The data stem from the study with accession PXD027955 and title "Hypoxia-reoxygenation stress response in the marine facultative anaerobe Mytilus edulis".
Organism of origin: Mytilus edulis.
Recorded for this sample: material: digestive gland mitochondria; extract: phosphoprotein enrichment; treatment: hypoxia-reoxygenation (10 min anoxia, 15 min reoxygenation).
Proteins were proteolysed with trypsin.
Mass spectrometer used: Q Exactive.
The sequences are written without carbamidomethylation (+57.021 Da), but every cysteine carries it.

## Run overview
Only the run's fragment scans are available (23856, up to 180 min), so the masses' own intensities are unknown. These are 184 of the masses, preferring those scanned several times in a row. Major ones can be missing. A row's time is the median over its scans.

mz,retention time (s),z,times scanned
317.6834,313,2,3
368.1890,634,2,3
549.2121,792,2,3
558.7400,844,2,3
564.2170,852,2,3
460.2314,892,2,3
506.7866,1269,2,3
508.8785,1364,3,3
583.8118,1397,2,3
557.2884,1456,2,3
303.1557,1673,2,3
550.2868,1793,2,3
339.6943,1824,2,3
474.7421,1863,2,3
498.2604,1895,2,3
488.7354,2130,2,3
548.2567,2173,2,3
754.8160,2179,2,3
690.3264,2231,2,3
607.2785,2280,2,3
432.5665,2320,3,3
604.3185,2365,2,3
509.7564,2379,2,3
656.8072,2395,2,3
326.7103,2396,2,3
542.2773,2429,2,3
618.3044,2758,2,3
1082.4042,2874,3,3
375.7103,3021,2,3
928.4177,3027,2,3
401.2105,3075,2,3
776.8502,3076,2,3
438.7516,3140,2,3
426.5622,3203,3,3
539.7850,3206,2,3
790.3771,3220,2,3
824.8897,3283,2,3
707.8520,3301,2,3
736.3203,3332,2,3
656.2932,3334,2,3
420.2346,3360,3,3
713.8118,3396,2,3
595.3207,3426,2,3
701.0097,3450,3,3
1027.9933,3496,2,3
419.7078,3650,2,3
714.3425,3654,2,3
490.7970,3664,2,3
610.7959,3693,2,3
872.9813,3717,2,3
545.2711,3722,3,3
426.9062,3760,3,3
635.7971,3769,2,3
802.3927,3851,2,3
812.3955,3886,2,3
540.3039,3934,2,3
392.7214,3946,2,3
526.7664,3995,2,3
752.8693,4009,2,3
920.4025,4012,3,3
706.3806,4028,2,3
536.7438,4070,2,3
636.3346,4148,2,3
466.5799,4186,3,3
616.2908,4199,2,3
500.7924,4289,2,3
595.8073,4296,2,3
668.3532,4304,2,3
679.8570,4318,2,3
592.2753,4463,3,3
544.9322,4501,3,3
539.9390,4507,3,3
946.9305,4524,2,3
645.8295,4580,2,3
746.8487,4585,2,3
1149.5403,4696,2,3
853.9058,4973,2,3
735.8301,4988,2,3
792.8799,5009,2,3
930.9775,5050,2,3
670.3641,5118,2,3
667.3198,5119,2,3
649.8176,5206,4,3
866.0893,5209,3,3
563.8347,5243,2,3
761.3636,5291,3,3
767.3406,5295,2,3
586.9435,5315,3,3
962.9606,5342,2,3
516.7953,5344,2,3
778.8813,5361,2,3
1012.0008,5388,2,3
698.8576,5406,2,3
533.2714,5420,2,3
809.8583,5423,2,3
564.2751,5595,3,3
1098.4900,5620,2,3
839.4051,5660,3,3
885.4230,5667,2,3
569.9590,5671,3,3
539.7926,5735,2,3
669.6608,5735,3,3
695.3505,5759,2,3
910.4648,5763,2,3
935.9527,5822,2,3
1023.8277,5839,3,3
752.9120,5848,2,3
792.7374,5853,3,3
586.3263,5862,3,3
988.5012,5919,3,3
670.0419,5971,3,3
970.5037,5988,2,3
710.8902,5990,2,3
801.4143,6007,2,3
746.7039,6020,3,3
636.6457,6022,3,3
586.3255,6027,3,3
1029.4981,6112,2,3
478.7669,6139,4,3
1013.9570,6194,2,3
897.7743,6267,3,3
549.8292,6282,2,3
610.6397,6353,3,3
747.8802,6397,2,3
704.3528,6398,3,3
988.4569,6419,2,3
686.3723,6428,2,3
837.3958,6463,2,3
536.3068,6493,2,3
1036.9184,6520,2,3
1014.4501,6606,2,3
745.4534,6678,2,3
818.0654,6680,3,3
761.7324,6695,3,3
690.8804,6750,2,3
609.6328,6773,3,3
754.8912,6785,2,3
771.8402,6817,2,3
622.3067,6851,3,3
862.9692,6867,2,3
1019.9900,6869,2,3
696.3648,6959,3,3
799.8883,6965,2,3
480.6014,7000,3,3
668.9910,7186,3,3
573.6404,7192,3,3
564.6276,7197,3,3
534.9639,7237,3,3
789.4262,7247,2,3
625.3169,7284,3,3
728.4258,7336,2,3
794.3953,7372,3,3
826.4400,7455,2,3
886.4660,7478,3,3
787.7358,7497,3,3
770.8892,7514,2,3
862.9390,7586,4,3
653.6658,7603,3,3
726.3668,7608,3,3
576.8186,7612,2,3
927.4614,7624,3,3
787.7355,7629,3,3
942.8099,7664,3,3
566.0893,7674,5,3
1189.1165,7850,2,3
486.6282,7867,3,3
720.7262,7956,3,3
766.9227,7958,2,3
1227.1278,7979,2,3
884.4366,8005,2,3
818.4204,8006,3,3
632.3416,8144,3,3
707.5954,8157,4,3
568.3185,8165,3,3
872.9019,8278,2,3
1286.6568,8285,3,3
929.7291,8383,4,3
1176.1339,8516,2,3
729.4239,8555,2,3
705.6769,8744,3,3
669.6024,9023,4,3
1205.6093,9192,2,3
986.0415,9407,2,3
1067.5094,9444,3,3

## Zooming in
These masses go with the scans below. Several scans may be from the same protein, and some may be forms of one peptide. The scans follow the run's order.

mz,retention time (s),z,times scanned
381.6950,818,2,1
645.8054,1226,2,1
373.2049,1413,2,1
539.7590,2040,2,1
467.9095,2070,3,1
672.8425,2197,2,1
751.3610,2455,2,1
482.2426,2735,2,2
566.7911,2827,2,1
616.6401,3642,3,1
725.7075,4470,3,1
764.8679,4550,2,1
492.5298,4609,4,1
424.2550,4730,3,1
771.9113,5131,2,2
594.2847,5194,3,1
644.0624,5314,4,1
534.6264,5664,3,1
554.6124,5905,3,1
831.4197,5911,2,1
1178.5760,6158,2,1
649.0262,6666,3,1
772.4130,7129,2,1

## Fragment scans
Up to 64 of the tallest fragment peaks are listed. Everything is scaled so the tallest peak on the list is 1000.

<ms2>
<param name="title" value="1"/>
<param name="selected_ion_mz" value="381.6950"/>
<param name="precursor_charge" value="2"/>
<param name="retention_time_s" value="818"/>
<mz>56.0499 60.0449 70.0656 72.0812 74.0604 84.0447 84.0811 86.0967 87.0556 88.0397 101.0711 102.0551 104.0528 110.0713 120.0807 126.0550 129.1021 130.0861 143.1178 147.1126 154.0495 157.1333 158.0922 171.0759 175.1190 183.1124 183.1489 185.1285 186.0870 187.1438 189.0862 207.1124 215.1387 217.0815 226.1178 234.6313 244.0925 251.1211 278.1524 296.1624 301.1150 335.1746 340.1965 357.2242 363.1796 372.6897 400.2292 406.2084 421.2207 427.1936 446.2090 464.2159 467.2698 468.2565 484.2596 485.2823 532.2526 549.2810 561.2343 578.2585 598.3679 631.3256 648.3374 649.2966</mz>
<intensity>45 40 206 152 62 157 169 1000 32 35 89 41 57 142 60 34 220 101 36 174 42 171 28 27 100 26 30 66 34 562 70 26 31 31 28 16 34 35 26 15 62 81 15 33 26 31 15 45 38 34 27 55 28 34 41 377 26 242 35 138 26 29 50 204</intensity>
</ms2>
Proposed peptides:
1) LANEGMK - 99%
Protein: UspA domain-containing protein (MEDL_33617, A0A8S3SU36)
Assigned peaks: 147.1126: y1 | 278.1524: y2 | 335.1746: y3 | 464.2159: y4 | 578.2585: y5 | 649.2966: y6 | 185.1285: b2 | 129.1021: y1-H2O | 130.0861: y1-NH3 | 446.2090: y4-H2O | 561.2343: y5-NH3 | 157.1333: a2 | 372.6897: p-H2O++ | 301.1150: internal-NEG | 84.0447: imm E-H2O | 84.0811: imm K-NH3 | 86.0967: imm L/I | 87.0556: imm N | 102.0551: imm E | 104.0528: imm M

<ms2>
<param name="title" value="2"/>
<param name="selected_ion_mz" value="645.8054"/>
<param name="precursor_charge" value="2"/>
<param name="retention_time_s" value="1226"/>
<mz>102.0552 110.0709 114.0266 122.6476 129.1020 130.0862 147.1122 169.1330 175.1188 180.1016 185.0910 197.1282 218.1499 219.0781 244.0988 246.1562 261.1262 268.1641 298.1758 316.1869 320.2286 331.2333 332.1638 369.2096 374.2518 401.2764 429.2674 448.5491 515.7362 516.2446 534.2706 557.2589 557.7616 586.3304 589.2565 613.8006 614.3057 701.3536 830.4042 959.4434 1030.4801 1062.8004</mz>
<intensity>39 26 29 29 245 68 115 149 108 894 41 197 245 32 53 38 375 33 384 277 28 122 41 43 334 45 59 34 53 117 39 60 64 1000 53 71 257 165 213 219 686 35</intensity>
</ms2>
Proposed peptides:
1) LM[Oxidation]AEEDPDKAR - 99%
Protein: PAT complex subunit CCDC47 (MEDL_14961, A0A8S3QXI2)
Assigned peaks: 175.1188: y1 | 246.1562: y2 | 374.2518: y3 | 586.3304: y5 | 701.3536: y6 | 830.4042: y7 | 959.4434: y8 | 1030.4801: y9 | 589.2565: y10++ | 261.1262: b2 | 332.1638: b3 | 557.2589: y10-CH4SO++ | 197.1282: b2-CH4SO | 268.1641: b3-CH4SO | 613.8006: p-CH4SO++ | 219.0781: internal-M[Oxidation]A | 102.0552: imm E | 557.7616: y10-CH4SO++ isotope

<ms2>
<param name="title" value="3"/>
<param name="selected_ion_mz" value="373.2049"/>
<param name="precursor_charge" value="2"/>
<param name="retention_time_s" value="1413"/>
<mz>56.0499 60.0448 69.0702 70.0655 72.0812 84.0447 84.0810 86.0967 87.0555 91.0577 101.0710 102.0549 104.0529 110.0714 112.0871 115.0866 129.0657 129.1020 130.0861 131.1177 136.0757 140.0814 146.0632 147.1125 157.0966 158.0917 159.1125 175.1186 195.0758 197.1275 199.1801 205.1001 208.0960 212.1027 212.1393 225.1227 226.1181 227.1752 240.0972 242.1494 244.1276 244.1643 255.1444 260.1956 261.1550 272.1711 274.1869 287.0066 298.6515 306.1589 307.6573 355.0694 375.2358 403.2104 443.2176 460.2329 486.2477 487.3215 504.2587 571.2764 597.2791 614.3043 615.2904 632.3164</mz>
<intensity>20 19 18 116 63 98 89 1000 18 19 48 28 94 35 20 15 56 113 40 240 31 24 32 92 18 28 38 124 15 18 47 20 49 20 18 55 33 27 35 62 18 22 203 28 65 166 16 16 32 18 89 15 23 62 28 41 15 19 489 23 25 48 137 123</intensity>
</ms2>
Proposed peptides: not identified

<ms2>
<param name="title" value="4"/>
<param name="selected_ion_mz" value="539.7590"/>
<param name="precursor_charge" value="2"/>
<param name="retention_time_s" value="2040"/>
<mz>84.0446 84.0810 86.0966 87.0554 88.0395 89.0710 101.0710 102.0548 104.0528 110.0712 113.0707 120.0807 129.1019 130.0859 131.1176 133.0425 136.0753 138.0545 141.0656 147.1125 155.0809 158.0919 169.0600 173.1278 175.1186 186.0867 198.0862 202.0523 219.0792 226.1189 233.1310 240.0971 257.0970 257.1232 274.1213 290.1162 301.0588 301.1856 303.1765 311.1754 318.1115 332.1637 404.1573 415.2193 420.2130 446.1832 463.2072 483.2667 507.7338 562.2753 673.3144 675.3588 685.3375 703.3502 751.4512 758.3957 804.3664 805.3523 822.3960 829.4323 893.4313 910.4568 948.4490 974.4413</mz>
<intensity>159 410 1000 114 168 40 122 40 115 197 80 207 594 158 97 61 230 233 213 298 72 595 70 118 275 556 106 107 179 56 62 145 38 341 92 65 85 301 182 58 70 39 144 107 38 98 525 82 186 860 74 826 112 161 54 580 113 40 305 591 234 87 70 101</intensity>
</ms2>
Proposed peptides:
1) NAAM[Oxidation]IVCGAR - 99%
Protein: UspA domain-containing protein (MEDL_33617, A0A8S3SU36)
Assigned peaks: 175.1186: y1 | 303.1765: y3 | 463.2072: y4 | 562.2753: y5 | 675.3588: y6 | 822.3960: y7 | 893.4313: y8 | 186.0867: b2 | 257.1232: b3 | 404.1573: b4 | 446.1832: y4-NH3 | 758.3957: y7-CH4SO | 829.4323: y8-CH4SO | 169.0600: b2-NH3 | 240.0971: b3-NH3 | 87.0554: a1 | 158.0919: a2 | 219.0792: internal-AM[Oxidation] | 290.1162: internal-AAM[Oxidation] | 332.1637: internal-AM[Oxidation]I | 86.0966: imm L/I | 104.0528: imm M | 133.0425: imm C(cam)

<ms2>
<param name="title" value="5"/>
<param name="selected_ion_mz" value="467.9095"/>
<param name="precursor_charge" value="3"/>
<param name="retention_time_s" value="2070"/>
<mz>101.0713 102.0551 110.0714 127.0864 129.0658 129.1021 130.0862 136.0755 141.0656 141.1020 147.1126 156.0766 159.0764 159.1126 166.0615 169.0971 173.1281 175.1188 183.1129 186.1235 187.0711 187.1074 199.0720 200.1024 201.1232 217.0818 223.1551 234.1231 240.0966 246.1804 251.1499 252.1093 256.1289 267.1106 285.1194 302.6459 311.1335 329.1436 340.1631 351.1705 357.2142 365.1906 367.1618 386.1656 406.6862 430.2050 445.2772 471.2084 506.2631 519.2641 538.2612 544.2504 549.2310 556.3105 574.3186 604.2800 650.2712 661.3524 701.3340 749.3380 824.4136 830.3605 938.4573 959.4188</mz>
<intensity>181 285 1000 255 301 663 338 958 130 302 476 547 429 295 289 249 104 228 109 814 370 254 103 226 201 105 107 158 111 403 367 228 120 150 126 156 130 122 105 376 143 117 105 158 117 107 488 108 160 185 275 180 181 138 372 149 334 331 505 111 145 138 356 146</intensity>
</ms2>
Proposed peptides:
1) NVIHNYSEAQVK - 99%
Protein: EPN (MEDL_1906, A0A8S3PRM5)
Assigned peaks: 147.1126: y1 | 246.1804: y2 | 445.2772: y4 | 574.3186: y5 | 661.3524: y6 | 824.4136: y7 | 938.4573: y8 | 538.2612: y9++ | 129.1021: y1-H2O | 130.0862: y1-NH3 | 357.2142: y3-NH3 | 556.3105: y5-H2O | 186.1235: a2 | 311.1335: internal-EAQ-H2O | 329.1436: internal-EAQ | 365.1906: internal-IHN | 101.0713: imm Q | 102.0551: imm E | 110.0714: imm H | 136.0755: imm Y

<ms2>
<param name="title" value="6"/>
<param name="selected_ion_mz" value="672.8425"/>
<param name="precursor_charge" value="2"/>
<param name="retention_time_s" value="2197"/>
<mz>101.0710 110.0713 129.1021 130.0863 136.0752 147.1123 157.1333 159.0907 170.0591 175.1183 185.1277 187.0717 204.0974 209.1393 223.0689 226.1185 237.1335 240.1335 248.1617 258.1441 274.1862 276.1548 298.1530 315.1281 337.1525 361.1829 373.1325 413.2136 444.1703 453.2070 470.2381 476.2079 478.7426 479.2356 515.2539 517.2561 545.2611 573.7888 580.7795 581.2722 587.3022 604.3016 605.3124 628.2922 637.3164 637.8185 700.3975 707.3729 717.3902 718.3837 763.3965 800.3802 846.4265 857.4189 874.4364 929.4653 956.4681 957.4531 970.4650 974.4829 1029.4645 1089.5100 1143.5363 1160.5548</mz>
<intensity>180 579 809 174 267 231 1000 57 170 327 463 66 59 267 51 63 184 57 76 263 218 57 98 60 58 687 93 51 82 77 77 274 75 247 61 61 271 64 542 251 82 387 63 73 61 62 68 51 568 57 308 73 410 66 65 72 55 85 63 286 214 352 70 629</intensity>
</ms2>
Proposed peptides:
1) AIADQEIKDGER - 99%
Protein: Coatomer subunit beta' (MEDL_13517, A0A8S3QQF2)
Assigned peaks: 175.1183: y1 | 361.1829: y3 | 476.2079: y4 | 604.3016: y5 | 717.3902: y6 | 846.4265: y7 | 974.4829: y8 | 1089.5100: y9 | 545.2611: y9++ | 1160.5548: y10 | 580.7795: y10++ | 637.3164: y11++ | 185.1277: b2 | 628.2922: b6 | 956.4681: y8-H2O | 957.4531: y8-NH3 | 478.7426: y8-H2O++ | 479.2356: y8-NH3++ | 1143.5363: y10-NH3 | 157.1333: a2 | 187.0717: internal-AD | 315.1281: internal-ADQ | 373.1325: internal-DQE | 444.1703: internal-ADQE | 101.0710: imm Q | 637.8185: y11++ isotope

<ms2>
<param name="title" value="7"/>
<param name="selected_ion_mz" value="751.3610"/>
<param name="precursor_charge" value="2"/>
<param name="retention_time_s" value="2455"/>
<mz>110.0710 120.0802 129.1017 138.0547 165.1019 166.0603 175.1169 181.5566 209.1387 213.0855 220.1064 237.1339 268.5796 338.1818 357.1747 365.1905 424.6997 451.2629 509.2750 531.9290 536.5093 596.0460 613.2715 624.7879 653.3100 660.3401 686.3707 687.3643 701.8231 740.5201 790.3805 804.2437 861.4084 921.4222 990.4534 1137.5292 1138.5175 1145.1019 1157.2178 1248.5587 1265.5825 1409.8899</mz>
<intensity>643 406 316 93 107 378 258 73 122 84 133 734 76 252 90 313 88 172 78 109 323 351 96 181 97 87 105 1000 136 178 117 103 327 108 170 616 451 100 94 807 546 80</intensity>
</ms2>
Proposed peptides:
1) VHQFEAHSDYIR - 99%
Protein: Coatomer subunit beta' (MEDL_13517, A0A8S3QQF2)
Assigned peaks: 175.1169: y1 | 451.2629: y3 | 653.3100: y5 | 790.3805: y6 | 861.4084: y7 | 990.4534: y8 | 1137.5292: y9 | 1265.5825: y10 | 701.8231: y11++ | 237.1339: b2 | 365.1905: b3 | 1248.5587: y10-NH3 | 624.7879: y10-NH3++ | 209.1387: a2 | 110.0710: imm H | 120.0802: imm F

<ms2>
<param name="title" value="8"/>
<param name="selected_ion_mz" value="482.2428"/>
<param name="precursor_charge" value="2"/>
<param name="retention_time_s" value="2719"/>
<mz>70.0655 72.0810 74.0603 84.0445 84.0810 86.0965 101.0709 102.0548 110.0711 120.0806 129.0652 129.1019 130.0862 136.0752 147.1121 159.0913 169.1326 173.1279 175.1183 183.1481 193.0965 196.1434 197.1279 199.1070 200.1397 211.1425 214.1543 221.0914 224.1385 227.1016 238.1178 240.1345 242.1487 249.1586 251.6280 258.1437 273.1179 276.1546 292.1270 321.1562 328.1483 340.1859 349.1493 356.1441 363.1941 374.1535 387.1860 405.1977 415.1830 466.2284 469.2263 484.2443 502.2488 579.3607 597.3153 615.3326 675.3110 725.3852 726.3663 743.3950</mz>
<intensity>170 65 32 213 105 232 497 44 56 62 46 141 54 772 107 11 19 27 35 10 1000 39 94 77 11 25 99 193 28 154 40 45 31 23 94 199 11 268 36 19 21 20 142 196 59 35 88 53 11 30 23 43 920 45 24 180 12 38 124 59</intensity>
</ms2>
Proposed peptides:
1) GYQIPEEK - 99%
Protein: Oxaloacetate tautomerase FAHD1, mitochondrial (MEDL_37561, A0A8S3T1B3)
Assigned peaks: 147.1121: y1 | 276.1546: y2 | 405.1977: y3 | 502.2488: y4 | 251.6280: y4++ | 615.3326: y5 | 743.3950: y6 | 221.0914: b2 | 349.1493: b3 | 129.1019: y1-H2O | 130.0862: y1-NH3 | 258.1437: y2-H2O | 387.1860: y3-H2O | 725.3852: y6-H2O | 726.3663: y6-NH3 | 363.1941: y6-H2O++ | 193.0965: a2 | 321.1562: a3 | 183.1481: internal-IP-CO | 199.1070: internal-PE-CO | 211.1425: internal-IP | 214.1543: internal-QI-CO | 227.1016: internal-PE | 242.1487: internal-QI | 292.1270: internal-YQ | 340.1859: internal-IPE | 356.1441: internal-PEE | 469.2263: internal-IPEE | 70.0655: imm P | 84.0445: imm E-H2O | 84.0810: imm K-NH3 | 86.0965: imm L/I | 101.0709: imm Q | 102.0548: imm E | 136.0752: imm Y

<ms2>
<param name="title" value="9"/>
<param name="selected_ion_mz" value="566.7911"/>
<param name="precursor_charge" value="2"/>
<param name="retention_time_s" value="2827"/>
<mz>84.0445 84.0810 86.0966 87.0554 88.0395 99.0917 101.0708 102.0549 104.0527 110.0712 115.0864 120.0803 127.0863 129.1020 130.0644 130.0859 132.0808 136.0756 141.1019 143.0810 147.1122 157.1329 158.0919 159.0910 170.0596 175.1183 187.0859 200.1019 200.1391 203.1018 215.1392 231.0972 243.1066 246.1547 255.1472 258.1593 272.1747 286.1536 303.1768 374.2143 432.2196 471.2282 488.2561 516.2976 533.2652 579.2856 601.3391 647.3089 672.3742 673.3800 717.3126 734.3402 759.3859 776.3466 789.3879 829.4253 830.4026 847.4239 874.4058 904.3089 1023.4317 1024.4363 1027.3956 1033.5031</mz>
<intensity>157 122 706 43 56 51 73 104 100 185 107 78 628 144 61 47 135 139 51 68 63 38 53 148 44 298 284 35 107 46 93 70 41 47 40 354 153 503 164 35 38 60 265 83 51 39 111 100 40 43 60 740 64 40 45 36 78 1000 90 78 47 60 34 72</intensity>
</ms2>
Proposed peptides:
1) VWISNTEQR - 99%
Protein: Uncharacterized protein (MEDL_57532, A0A8S3UWB9)
Assigned peaks: 175.1183: y1 | 303.1768: y2 | 432.2196: y3 | 533.2652: y4 | 647.3089: y5 | 734.3402: y6 | 847.4239: y7 | 1033.5031: y8 | 286.1536: b2 | 830.4026: b7 | 158.0919: y1-NH3 | 717.3126: y6-NH3 | 258.1593: a2 | 203.1018: internal-TE-CO | 231.0972: internal-TE | 84.0445: imm E-H2O | 86.0966: imm L/I | 87.0554: imm N | 101.0708: imm Q | 102.0549: imm E | 159.0910: imm W

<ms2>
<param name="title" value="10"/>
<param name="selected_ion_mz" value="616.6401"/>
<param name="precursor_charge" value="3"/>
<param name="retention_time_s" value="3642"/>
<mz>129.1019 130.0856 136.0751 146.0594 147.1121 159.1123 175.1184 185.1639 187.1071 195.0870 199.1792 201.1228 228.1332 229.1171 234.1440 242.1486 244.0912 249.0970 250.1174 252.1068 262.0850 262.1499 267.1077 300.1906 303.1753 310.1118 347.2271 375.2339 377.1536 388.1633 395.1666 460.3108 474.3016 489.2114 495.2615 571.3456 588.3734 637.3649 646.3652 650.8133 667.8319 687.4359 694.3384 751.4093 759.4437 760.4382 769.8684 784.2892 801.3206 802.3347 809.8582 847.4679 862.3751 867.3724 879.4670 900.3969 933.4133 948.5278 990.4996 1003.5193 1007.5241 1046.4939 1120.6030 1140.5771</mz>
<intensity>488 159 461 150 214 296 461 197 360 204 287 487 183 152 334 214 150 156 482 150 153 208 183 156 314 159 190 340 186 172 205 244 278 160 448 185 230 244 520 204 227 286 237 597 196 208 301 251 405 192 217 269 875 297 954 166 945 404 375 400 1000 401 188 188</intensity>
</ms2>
Proposed peptides:
1) NYGGHNSAVTCVQLLSK - 99%
Protein: Uncharacterized protein (MEDL_57532, A0A8S3UWB9)
Assigned peaks: 147.1121: y1 | 234.1440: y2 | 347.2271: y3 | 460.3108: y4 | 588.3734: y5 | 687.4359: y6 | 847.4679: y7 | 801.3206: b8 | 900.3969: b9 | 129.1019: y1-H2O | 130.0856: y1-NH3 | 571.3456: y5-NH3 | 250.1174: a2 | 252.1068: internal-GGH | 388.1633: internal-CVQ | 489.2114: internal-TCVQ | 136.0751: imm Y

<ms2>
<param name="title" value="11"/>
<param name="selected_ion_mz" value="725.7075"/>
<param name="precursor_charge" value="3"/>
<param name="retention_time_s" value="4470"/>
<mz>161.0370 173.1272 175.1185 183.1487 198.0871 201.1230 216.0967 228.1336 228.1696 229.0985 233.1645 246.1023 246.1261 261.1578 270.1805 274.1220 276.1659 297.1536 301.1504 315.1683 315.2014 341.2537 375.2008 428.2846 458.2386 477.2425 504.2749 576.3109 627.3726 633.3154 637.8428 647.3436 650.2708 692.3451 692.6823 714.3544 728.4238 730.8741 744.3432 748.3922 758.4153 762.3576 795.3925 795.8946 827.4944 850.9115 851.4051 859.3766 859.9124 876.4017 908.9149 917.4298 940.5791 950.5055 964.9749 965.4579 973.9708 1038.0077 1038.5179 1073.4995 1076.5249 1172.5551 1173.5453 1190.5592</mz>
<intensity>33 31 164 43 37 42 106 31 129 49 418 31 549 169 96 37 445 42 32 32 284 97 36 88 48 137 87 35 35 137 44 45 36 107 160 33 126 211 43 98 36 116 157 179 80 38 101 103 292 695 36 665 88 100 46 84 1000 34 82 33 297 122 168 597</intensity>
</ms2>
Proposed peptides:
1) VKIDEEGEREIQTAVSSQR at M+1 - 99%
Protein: Outer dynein arm-docking complex subunit 4 (MEDL_23342, A0A8S3RRN9)
Assigned peaks: 175.1185: y1 | 477.2425: y4 | 576.3109: y5 | 647.3436: y6 | 748.3922: y7 | 637.8428: y11++ | 730.8741: y13++ | 795.3925: y14++ | 859.9124: y15++ | 917.4298: y16++ | 973.9708: y17++ | 692.3451: y18+++ | 228.1696: b2 | 341.2537: b3 | 315.1683: y6-H2O++ | 850.9115: y15-H2O++ | 851.4051: y15-NH3++ | 908.9149: y16-NH3++ | 964.9749: y17-H2O++ | 965.4579: y17-NH3++ | 1038.5179: b9-H2O | 301.1504: internal-QTA | 692.6823: y18+++ isotope | 795.8946: y14++ isotope

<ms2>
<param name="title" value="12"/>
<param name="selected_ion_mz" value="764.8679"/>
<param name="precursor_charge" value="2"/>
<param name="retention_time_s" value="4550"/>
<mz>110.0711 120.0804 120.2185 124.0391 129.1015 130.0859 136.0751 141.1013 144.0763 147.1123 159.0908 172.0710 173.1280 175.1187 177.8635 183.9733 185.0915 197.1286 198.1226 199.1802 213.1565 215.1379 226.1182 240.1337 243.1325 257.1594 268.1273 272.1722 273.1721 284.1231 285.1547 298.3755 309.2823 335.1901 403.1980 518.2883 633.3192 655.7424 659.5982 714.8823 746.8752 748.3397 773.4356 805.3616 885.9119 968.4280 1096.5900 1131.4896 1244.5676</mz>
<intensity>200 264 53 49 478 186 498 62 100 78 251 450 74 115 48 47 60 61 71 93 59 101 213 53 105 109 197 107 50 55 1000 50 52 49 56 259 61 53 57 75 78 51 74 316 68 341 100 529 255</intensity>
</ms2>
Proposed peptides:
1) NGLIYYGDDGTNVK - 99%
Protein: Uncharacterized protein (MEDL_57532, A0A8S3UWB9)
Assigned peaks: 147.1123: y1 | 518.2883: y5 | 633.3192: y6 | 748.3397: y7 | 805.3616: y8 | 968.4280: y9 | 1131.4896: y10 | 1244.5676: y11 | 172.0710: b2 | 285.1547: b3 | 129.1015: y1-H2O | 130.0859: y1-NH3 | 268.1273: b3-NH3 | 144.0763: a2 | 257.1594: a3 | 136.0751: imm Y

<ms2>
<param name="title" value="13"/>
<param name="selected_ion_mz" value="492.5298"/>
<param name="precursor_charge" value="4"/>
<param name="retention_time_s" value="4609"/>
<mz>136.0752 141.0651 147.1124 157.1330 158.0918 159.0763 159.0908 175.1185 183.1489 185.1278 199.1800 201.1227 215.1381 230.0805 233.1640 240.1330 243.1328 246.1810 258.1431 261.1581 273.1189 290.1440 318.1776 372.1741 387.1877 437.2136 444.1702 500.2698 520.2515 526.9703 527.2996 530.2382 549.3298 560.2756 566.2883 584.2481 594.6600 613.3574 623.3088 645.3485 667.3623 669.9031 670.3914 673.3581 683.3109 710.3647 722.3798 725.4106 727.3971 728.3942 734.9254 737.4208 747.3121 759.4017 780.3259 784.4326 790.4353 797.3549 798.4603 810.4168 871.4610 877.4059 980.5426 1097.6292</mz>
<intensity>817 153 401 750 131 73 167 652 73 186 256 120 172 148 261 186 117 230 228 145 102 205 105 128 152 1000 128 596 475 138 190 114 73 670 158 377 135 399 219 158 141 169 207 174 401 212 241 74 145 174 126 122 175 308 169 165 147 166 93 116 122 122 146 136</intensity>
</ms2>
Proposed peptides:
1) AIADQEIKDGERLPLAVK at M+1 - 85%
2) other - 15%
Protein: Coatomer subunit beta' (MEDL_13517, A0A8S3QQF2)
Assigned peaks: 147.1124: y1 | 246.1810: y2 | 1097.6292: y10 | 613.3574: y11++ | 669.9031: y12++ | 798.4603: y14++ | 594.6600: y16+++ | 185.1278: b2 | 725.4106: y13-H2O++ | 157.1330: a2

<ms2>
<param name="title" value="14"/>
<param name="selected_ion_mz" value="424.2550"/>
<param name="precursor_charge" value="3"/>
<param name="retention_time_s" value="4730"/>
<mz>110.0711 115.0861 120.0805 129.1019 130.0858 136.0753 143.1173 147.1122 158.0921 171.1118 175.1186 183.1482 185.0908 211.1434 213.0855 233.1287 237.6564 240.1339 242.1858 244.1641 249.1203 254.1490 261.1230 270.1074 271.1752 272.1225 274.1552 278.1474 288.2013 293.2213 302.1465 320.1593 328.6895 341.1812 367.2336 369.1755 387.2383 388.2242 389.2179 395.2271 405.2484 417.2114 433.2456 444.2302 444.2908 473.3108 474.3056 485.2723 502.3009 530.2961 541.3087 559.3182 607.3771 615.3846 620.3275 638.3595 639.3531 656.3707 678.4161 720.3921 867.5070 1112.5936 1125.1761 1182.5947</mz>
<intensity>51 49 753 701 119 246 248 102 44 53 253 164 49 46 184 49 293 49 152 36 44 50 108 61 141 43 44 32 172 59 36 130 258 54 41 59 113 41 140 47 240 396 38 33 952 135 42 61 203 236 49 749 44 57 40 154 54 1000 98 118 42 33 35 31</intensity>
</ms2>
Proposed peptides:
1) LKYPLPDGVLR - 98%
Protein: Uncharacterized protein (MEDL_63220, A0A8S3V9R3)
Assigned peaks: 175.1186: y1 | 288.2013: y2 | 444.2908: y4 | 559.3182: y5 | 656.3707: y6 | 328.6895: y6++ | 242.1858: b2 | 405.2484: b3 | 502.3009: b4 | 615.3846: b5 | 158.0921: y1-NH3 | 271.1752: y2-NH3 | 541.3087: y5-H2O | 638.3595: y6-H2O | 387.2383: b3-H2O | 388.2242: b3-NH3 | 485.2723: b4-NH3 | 474.3056: a4 | 183.1482: internal-PL-CO | 185.0908: internal-PD-CO | 211.1434: internal-PL | 213.0855: internal-PD | 233.1287: internal-YP-CO | 261.1230: internal-YP | 270.1074: internal-PDG | 272.1225: internal-DGV | 369.1755: internal-PDGV | 389.2179: internal-KYP | 136.0753: imm Y

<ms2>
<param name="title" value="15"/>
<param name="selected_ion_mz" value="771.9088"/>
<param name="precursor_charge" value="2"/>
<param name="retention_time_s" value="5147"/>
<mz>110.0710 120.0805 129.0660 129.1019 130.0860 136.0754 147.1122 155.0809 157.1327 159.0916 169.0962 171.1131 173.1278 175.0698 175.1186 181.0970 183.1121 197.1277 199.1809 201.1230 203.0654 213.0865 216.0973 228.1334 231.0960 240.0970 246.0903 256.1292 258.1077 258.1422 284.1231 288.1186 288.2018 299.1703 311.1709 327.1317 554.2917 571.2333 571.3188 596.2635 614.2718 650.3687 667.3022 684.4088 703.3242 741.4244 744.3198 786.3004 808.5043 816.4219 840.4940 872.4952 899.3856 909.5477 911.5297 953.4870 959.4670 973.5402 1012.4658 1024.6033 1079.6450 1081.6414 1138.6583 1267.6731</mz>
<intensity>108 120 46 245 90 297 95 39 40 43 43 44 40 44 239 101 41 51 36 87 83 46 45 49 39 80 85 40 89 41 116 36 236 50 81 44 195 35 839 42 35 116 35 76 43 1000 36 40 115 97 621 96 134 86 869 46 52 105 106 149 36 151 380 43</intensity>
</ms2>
Proposed peptides:
1) SSTEGGLAVGIPGEIR - 99%
Protein: GGT1_5 (MEDL_36657, A0A8S3T371)
Assigned peaks: 175.1186: y1 | 288.2018: y2 | 571.3188: y5 | 684.4088: y6 | 741.4244: y7 | 840.4940: y8 | 911.5297: y9 | 1024.6033: y10 | 1081.6414: y11 | 1138.6583: y12 | 175.0698: b2 | 703.3242: b8 | 554.2917: y5-NH3 | 258.1077: b3-H2O | 614.2718: b7-H2O | 155.0809: internal-PG | 171.1131: internal-GL | 213.0865: internal-TE-H2O | 228.1334: internal-GGL | 231.0960: internal-TE | 284.1231: internal-PGE | 288.1186: internal-TEG | 299.1703: internal-GGLA

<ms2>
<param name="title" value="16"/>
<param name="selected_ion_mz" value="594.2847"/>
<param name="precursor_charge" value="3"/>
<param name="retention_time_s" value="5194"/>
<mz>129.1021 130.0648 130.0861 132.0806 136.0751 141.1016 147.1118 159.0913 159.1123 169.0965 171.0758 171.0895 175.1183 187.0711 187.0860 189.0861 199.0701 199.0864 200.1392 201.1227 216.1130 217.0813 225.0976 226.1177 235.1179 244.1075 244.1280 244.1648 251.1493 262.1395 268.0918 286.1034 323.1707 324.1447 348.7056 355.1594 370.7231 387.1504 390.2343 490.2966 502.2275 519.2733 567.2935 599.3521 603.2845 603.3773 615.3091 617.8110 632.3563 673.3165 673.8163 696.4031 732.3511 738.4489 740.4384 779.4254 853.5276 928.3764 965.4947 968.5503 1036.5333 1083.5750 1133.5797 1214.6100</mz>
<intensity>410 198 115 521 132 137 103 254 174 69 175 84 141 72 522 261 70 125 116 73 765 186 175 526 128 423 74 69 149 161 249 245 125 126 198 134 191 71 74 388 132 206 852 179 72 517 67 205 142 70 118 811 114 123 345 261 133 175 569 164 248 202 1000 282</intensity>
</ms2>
Proposed peptides:
1) GWDTSTPAGEFIEKDK - 99%
Protein: Oxaloacetate tautomerase FAHD1, mitochondrial (MEDL_37561, A0A8S3T1B3)
Assigned peaks: 147.1118: y1 | 262.1395: y2 | 390.2343: y3 | 519.2733: y4 | 632.3563: y5 | 779.4254: y6 | 965.4947: y8 | 1036.5333: y9 | 1133.5797: y10 | 567.2935: y10++ | 617.8110: y11++ | 244.1075: b2 | 129.1021: y1-H2O | 130.0861: y1-NH3 | 244.1280: y2-H2O | 216.1130: a2 | 226.1177: internal-PAG | 355.1594: internal-PAGE | 502.2275: internal-PAGEF | 615.3091: internal-PAGEFI | 159.0913: imm W

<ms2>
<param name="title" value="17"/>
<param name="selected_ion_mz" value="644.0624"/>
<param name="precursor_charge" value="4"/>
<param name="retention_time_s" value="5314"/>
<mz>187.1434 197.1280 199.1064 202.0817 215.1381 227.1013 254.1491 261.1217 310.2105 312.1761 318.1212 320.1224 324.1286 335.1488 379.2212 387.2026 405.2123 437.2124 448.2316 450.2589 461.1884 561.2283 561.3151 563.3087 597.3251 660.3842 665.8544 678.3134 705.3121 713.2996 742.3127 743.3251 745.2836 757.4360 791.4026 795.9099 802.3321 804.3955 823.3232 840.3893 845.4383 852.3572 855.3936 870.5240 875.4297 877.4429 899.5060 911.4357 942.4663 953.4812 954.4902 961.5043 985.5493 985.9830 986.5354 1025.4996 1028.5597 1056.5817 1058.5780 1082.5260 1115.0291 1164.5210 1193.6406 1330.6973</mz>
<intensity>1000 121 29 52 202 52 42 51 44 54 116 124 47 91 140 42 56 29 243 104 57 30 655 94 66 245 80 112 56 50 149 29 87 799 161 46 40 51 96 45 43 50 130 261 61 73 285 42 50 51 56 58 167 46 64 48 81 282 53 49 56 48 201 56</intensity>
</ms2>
Proposed peptides:
1) TIMGSNSEYIM[Oxidation]HHADIPVIICR - 99%
Protein: UspA domain-containing protein (MEDL_33617, A0A8S3SU36)
Assigned peaks: 335.1488: y2 | 448.2316: y3 | 561.3151: y4 | 660.3842: y5 | 757.4360: y6 | 379.2212: y6++ | 870.5240: y7 | 985.5493: y8 | 1056.5817: y9 | 1193.6406: y10 | 597.3251: y10++ | 1330.6973: y11 | 665.8544: y11++ | 795.9099: y13++ | 877.4429: y14++ | 215.1381: b2 | 852.3572: b15++ | 318.1212: y2-NH3 | 197.1280: b2-H2O | 802.3321: b8-H2O | 187.1434: a2 | 202.0817: internal-SN | 310.2105: internal-IPV | 324.1286: internal-HAD | 387.2026: internal-IIC | 437.2124: internal-HADI | 461.1884: internal-HHAD

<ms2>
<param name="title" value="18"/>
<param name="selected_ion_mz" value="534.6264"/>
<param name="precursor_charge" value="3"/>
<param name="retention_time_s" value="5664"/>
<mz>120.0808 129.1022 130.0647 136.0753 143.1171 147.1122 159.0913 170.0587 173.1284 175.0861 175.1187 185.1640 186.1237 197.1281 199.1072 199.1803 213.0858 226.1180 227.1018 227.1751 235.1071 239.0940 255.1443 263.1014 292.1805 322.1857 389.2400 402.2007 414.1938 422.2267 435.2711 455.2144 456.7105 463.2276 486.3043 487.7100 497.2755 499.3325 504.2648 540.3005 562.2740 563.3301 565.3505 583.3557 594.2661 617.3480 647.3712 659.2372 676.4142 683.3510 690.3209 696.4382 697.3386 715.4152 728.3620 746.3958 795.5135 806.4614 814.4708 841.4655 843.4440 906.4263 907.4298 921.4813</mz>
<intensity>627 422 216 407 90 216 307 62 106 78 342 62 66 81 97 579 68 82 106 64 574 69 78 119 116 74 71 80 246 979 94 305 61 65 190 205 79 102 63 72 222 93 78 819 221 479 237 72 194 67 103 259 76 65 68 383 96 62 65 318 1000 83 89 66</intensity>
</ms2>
Proposed peptides:
1) DFETADKVLPTIPR - 70%
2) other - 30%
Protein: Coatomer subunit beta' (MEDL_13517, A0A8S3QQF2), if the peptide is right
Assigned peaks: 175.1187: y1 | 486.3043: y4 | 583.3557: y5 | 292.1805: y5++ | 696.4382: y6 | 795.5135: y7 | 263.1014: b2 | 906.4263: b8 | 255.1443: y2-NH3 | 565.3505: y5-H2O | 235.1071: a2 | 120.0808: imm F | 907.4298: b8 isotope
Probably co-isolated: LLPELDLEK (2+, m/z 535.31): 147.1122: y1 | 227.1751: b2 | 389.2400: y3 | 504.2648: y4 | 617.3480: y5 | 746.3958: y6 | 843.4440: y7

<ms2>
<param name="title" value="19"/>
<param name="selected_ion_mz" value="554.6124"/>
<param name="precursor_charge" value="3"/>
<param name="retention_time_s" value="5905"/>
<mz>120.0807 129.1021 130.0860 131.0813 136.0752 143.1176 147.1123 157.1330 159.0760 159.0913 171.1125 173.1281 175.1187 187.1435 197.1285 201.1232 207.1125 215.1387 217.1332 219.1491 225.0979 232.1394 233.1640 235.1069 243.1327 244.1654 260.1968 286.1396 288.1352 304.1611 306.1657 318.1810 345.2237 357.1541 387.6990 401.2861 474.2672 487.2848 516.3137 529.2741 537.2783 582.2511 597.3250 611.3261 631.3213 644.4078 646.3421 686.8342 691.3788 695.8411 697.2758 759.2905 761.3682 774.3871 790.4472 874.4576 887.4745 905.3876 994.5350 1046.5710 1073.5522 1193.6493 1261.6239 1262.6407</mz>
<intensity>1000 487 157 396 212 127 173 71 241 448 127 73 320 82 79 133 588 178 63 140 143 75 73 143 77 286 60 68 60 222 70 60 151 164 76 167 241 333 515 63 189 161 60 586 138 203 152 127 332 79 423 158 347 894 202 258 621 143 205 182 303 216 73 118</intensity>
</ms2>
Proposed peptides:
1) SALESTWLYHEIGR - 99%
Protein: Outer dynein arm-docking complex subunit 4 (MEDL_23342, A0A8S3RRN9)
Assigned peaks: 175.1187: y1 | 232.1394: y2 | 345.2237: y3 | 474.2672: y4 | 611.3261: y5 | 306.1657: y5++ | 774.3871: y6 | 387.6990: y6++ | 887.4745: y7 | 1073.5522: y8 | 537.2783: y8++ | 1261.6239: y10 | 631.3213: y10++ | 695.8411: y11++ | 159.0760: b2 | 686.8342: y11-H2O++ | 131.0813: a2 | 244.1654: a3 | 136.0752: imm Y | 159.0913: imm W

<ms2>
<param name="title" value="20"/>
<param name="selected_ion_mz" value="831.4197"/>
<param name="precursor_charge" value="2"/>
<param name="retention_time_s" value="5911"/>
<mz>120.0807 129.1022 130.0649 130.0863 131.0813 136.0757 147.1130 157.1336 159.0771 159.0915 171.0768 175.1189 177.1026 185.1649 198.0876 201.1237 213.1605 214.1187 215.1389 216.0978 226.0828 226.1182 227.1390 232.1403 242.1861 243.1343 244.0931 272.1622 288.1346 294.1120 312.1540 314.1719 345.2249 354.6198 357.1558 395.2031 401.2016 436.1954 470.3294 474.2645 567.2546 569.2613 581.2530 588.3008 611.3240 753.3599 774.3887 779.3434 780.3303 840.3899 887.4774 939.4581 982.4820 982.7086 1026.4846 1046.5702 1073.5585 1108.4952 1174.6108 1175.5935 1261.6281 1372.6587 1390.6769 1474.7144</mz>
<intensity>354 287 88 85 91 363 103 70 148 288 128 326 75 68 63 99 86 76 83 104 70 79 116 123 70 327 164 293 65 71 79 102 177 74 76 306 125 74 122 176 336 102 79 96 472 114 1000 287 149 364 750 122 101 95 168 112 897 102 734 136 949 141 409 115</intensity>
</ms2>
Same neutral mass as scan 19, at another charge and at about the same time. Shared peaks include scan 19's y2, y3, y4, y5, y6, y7, y8 and y10.
Proposed peptides:
1) SALESTWLYHEIGR - 99%
Protein: Outer dynein arm-docking complex subunit 4 (MEDL_23342, A0A8S3RRN9)
Assigned peaks: 175.1189: y1 | 232.1403: y2 | 345.2249: y3 | 474.2645: y4 | 611.3240: y5 | 774.3887: y6 | 887.4774: y7 | 1073.5585: y8 | 1174.6108: y9 | 1261.6281: y10 | 1390.6769: y11 | 159.0771: b2 | 272.1622: b3 | 401.2016: b4 | 1372.6587: y11-H2O | 131.0813: a2 | 215.1389: internal-LE-CO | 243.1343: internal-LE | 288.1346: internal-TW | 314.1719: internal-ALE | 136.0757: imm Y | 159.0915: imm W

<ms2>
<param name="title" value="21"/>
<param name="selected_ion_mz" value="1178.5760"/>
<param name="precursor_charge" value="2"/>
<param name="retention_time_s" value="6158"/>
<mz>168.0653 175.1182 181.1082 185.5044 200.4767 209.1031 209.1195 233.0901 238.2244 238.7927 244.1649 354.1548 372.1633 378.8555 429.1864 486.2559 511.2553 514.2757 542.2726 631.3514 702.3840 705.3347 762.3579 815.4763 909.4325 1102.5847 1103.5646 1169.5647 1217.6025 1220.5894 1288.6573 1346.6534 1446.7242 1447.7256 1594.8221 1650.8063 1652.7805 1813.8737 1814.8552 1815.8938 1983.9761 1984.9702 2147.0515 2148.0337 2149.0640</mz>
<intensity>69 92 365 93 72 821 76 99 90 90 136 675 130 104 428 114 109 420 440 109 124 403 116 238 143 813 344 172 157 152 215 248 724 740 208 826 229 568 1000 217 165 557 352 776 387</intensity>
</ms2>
Proposed peptides:
1) HAYGIYGFGTADSAELASQLQR at M+1 - 99%
Protein: UspA domain-containing protein (MEDL_33617, A0A8S3SU36)
Assigned peaks: 175.1182: y1 | 631.3514: y5 | 702.3840: y6 | 815.4763: y7 | 1102.5847: y10 | 1217.6025: y11 | 1288.6573: y12 | 1446.7242: y14 | 1650.8063: y16 | 1813.8737: y17 | 1983.9761: y19 | 2147.0515: y20 | 209.1031: b2 | 372.1633: b3 | 429.1864: b4 | 542.2726: b5 | 705.3347: b6 | 762.3579: b7 | 909.4325: b8 | 354.1548: b3-H2O | 181.1082: a2 | 514.2757: a5 | 1169.5647: p-NH3++ | 1447.7256: y14 isotope | 1984.9702: y19 isotope

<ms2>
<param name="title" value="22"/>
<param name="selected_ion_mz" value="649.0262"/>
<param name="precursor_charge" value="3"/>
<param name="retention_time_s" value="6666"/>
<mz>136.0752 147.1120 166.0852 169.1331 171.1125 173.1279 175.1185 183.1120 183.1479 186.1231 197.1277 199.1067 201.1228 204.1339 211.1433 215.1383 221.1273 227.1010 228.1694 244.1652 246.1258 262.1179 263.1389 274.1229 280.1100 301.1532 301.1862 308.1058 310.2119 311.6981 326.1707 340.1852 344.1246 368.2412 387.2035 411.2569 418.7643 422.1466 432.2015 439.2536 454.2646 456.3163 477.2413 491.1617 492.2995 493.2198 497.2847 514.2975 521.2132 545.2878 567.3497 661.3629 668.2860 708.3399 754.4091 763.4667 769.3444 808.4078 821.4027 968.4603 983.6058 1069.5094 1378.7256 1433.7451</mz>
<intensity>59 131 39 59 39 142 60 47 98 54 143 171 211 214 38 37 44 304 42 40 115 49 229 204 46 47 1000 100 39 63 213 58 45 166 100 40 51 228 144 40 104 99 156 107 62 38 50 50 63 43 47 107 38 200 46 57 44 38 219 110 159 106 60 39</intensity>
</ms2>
Proposed peptides:
1) LPEVKPVLTFCFNVPGK - 99%
Protein: PAT complex subunit CCDC47 (MEDL_14961, A0A8S3QXI2)
Assigned peaks: 147.1120: y1 | 204.1339: y2 | 301.1862: y3 | 514.2975: y5 | 661.3629: y6 | 821.4027: y7 | 968.4603: y8 | 1069.5094: y9 | 1378.7256: y12 | 211.1433: b2 | 340.1852: b3 | 439.2536: b4 | 567.3497: b5 | 763.4667: b7 | 186.1231: y2-H2O | 183.1479: a2 | 411.2569: a4 | 310.2119: internal-PVL | 326.1707: internal-PEV | 422.1466: internal-CFN | 454.2646: internal-PEVK | 521.2132: internal-CFNV

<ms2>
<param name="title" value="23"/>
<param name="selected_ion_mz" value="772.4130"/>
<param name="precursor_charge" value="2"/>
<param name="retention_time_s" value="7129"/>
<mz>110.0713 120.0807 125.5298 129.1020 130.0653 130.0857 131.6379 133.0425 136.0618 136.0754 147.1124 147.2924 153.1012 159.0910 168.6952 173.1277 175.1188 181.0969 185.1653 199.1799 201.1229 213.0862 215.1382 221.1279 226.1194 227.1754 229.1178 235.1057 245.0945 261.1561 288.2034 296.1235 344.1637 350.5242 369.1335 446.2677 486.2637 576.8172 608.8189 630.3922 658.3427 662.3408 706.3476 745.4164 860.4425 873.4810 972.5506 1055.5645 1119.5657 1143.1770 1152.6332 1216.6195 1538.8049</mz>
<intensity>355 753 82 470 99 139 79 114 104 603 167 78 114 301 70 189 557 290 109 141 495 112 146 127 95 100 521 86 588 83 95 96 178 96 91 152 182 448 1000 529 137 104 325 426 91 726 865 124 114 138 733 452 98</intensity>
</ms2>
Proposed peptides:
1) IDVPM[Oxidation]VQDLASLAR - 99%
Protein: Uncharacterized protein (MEDL_63220, A0A8S3V9R3)
Assigned peaks: 175.1188: y1 | 446.2677: y4 | 630.3922: y6 | 745.4164: y7 | 873.4810: y8 | 972.5506: y9 | 1119.5657: y10 | 1216.6195: y11 | 608.8189: y11++ | 658.3427: y12++ | 229.1178: b2 | 1152.6332: y11-CH4SO | 576.8172: y11-CH4SO++ | 201.1229: a2 | 245.0945: internal-PM[Oxidation] | 344.1637: internal-VPM[Oxidation]

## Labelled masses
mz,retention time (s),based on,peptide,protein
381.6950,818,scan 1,LANEGMK,UspA domain-containing protein (A0A8S3SU36)
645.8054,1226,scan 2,LM[Oxidation]AEEDPDKAR,PAT complex subunit CCDC47 (A0A8S3QXI2)
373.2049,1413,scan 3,unlabelled,-
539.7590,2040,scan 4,NAAM[Oxidation]IVCGAR,UspA domain-containing protein (A0A8S3SU36)
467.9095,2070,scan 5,NVIHNYSEAQVK,EPN (A0A8S3PRM5)
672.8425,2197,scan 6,AIADQEIKDGER,Coatomer subunit beta' (A0A8S3QQF2)
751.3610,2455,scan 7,VHQFEAHSDYIR,Coatomer subunit beta' (A0A8S3QQF2)
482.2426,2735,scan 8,GYQIPEEK,"Oxaloacetate tautomerase FAHD1, mitochondrial (A0A8S3T1B3)"
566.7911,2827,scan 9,VWISNTEQR,Uncharacterized protein (A0A8S3UWB9)
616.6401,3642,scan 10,NYGGHNSAVTCVQLLSK,Uncharacterized protein (A0A8S3UWB9)
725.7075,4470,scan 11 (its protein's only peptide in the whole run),VKIDEEGEREIQTAVSSQR at M+1,Outer dynein arm-docking complex subunit 4 (A0A8S3RRN9) (rests on one peptide)
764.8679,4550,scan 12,NGLIYYGDDGTNVK,Uncharacterized protein (A0A8S3UWB9)
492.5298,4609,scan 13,AIADQEIKDGERLPLAVK at M+1,Coatomer subunit beta' (A0A8S3QQF2)
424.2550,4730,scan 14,LKYPLPDGVLR,Uncharacterized protein (A0A8S3V9R3)
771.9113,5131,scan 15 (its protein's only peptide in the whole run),SSTEGGLAVGIPGEIR,GGT1_5 (A0A8S3T371) (rests on one peptide)
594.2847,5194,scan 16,GWDTSTPAGEFIEKDK,"Oxaloacetate tautomerase FAHD1, mitochondrial (A0A8S3T1B3)"
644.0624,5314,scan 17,TIMGSNSEYIM[Oxidation]HHADIPVIICR,UspA domain-containing protein (A0A8S3SU36)
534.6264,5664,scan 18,DFETADKVLPTIPR (uncertain),"Coatomer subunit beta' (A0A8S3QQF2), if the peptide is right"
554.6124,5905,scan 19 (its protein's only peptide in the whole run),SALESTWLYHEIGR,Outer dynein arm-docking complex subunit 4 (A0A8S3RRN9) (rests on one peptide)
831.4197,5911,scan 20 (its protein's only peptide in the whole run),SALESTWLYHEIGR,Outer dynein arm-docking complex subunit 4 (A0A8S3RRN9) (rests on one peptide)
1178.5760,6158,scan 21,HAYGIYGFGTADSAELASQLQR at M+1,UspA domain-containing protein (A0A8S3SU36)
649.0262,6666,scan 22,LPEVKPVLTFCFNVPGK,PAT complex subunit CCDC47 (A0A8S3QXI2)
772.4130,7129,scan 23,IDVPM[Oxidation]VQDLASLAR,Uncharacterized protein (A0A8S3V9R3)

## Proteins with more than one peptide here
- Scans 1, 4, 17 and 21: 4 peptides of UspA domain-containing protein (MEDL_33617, A0A8S3SU36). These scans cover residues 46-67, 83-89, 111-120 and 165-186 of its 205 residues.
- Scans 2 and 22: 2 peptides of PAT complex subunit CCDC47 (MEDL_14961, A0A8S3QXI2). These scans cover residues 207-223 and 299-309 of its 335 residues.
- Scans 6, 7 and 13: 3 peptides of Coatomer subunit beta' (MEDL_13517, A0A8S3QQF2). These scans cover residues 92-103 and 290-307 of its 916 residues. Scan 18 may belong here too.
- Scans 8 and 16: 2 peptides of Oxaloacetate tautomerase FAHD1, mitochondrial (MEDL_37561, A0A8S3T1B3). These scans cover residues 78-85 and 120-135 of its 218 residues.
- Scans 9, 10 and 12: 3 peptides of Uncharacterized protein (MEDL_57532, A0A8S3UWB9). These scans cover residues 266-282, 431-444 and 535-543 of its 607 residues.
- Scans 11, 19 and 20: 2 peptides of Outer dynein arm-docking complex subunit 4 (MEDL_23342, A0A8S3RRN9). These scans cover residues 390-403 and 502-520 of its 653 residues.
- Scans 14 and 23: 2 peptides of Uncharacterized protein (MEDL_63220, A0A8S3V9R3). These scans cover residues 251-275 of its 348 residues.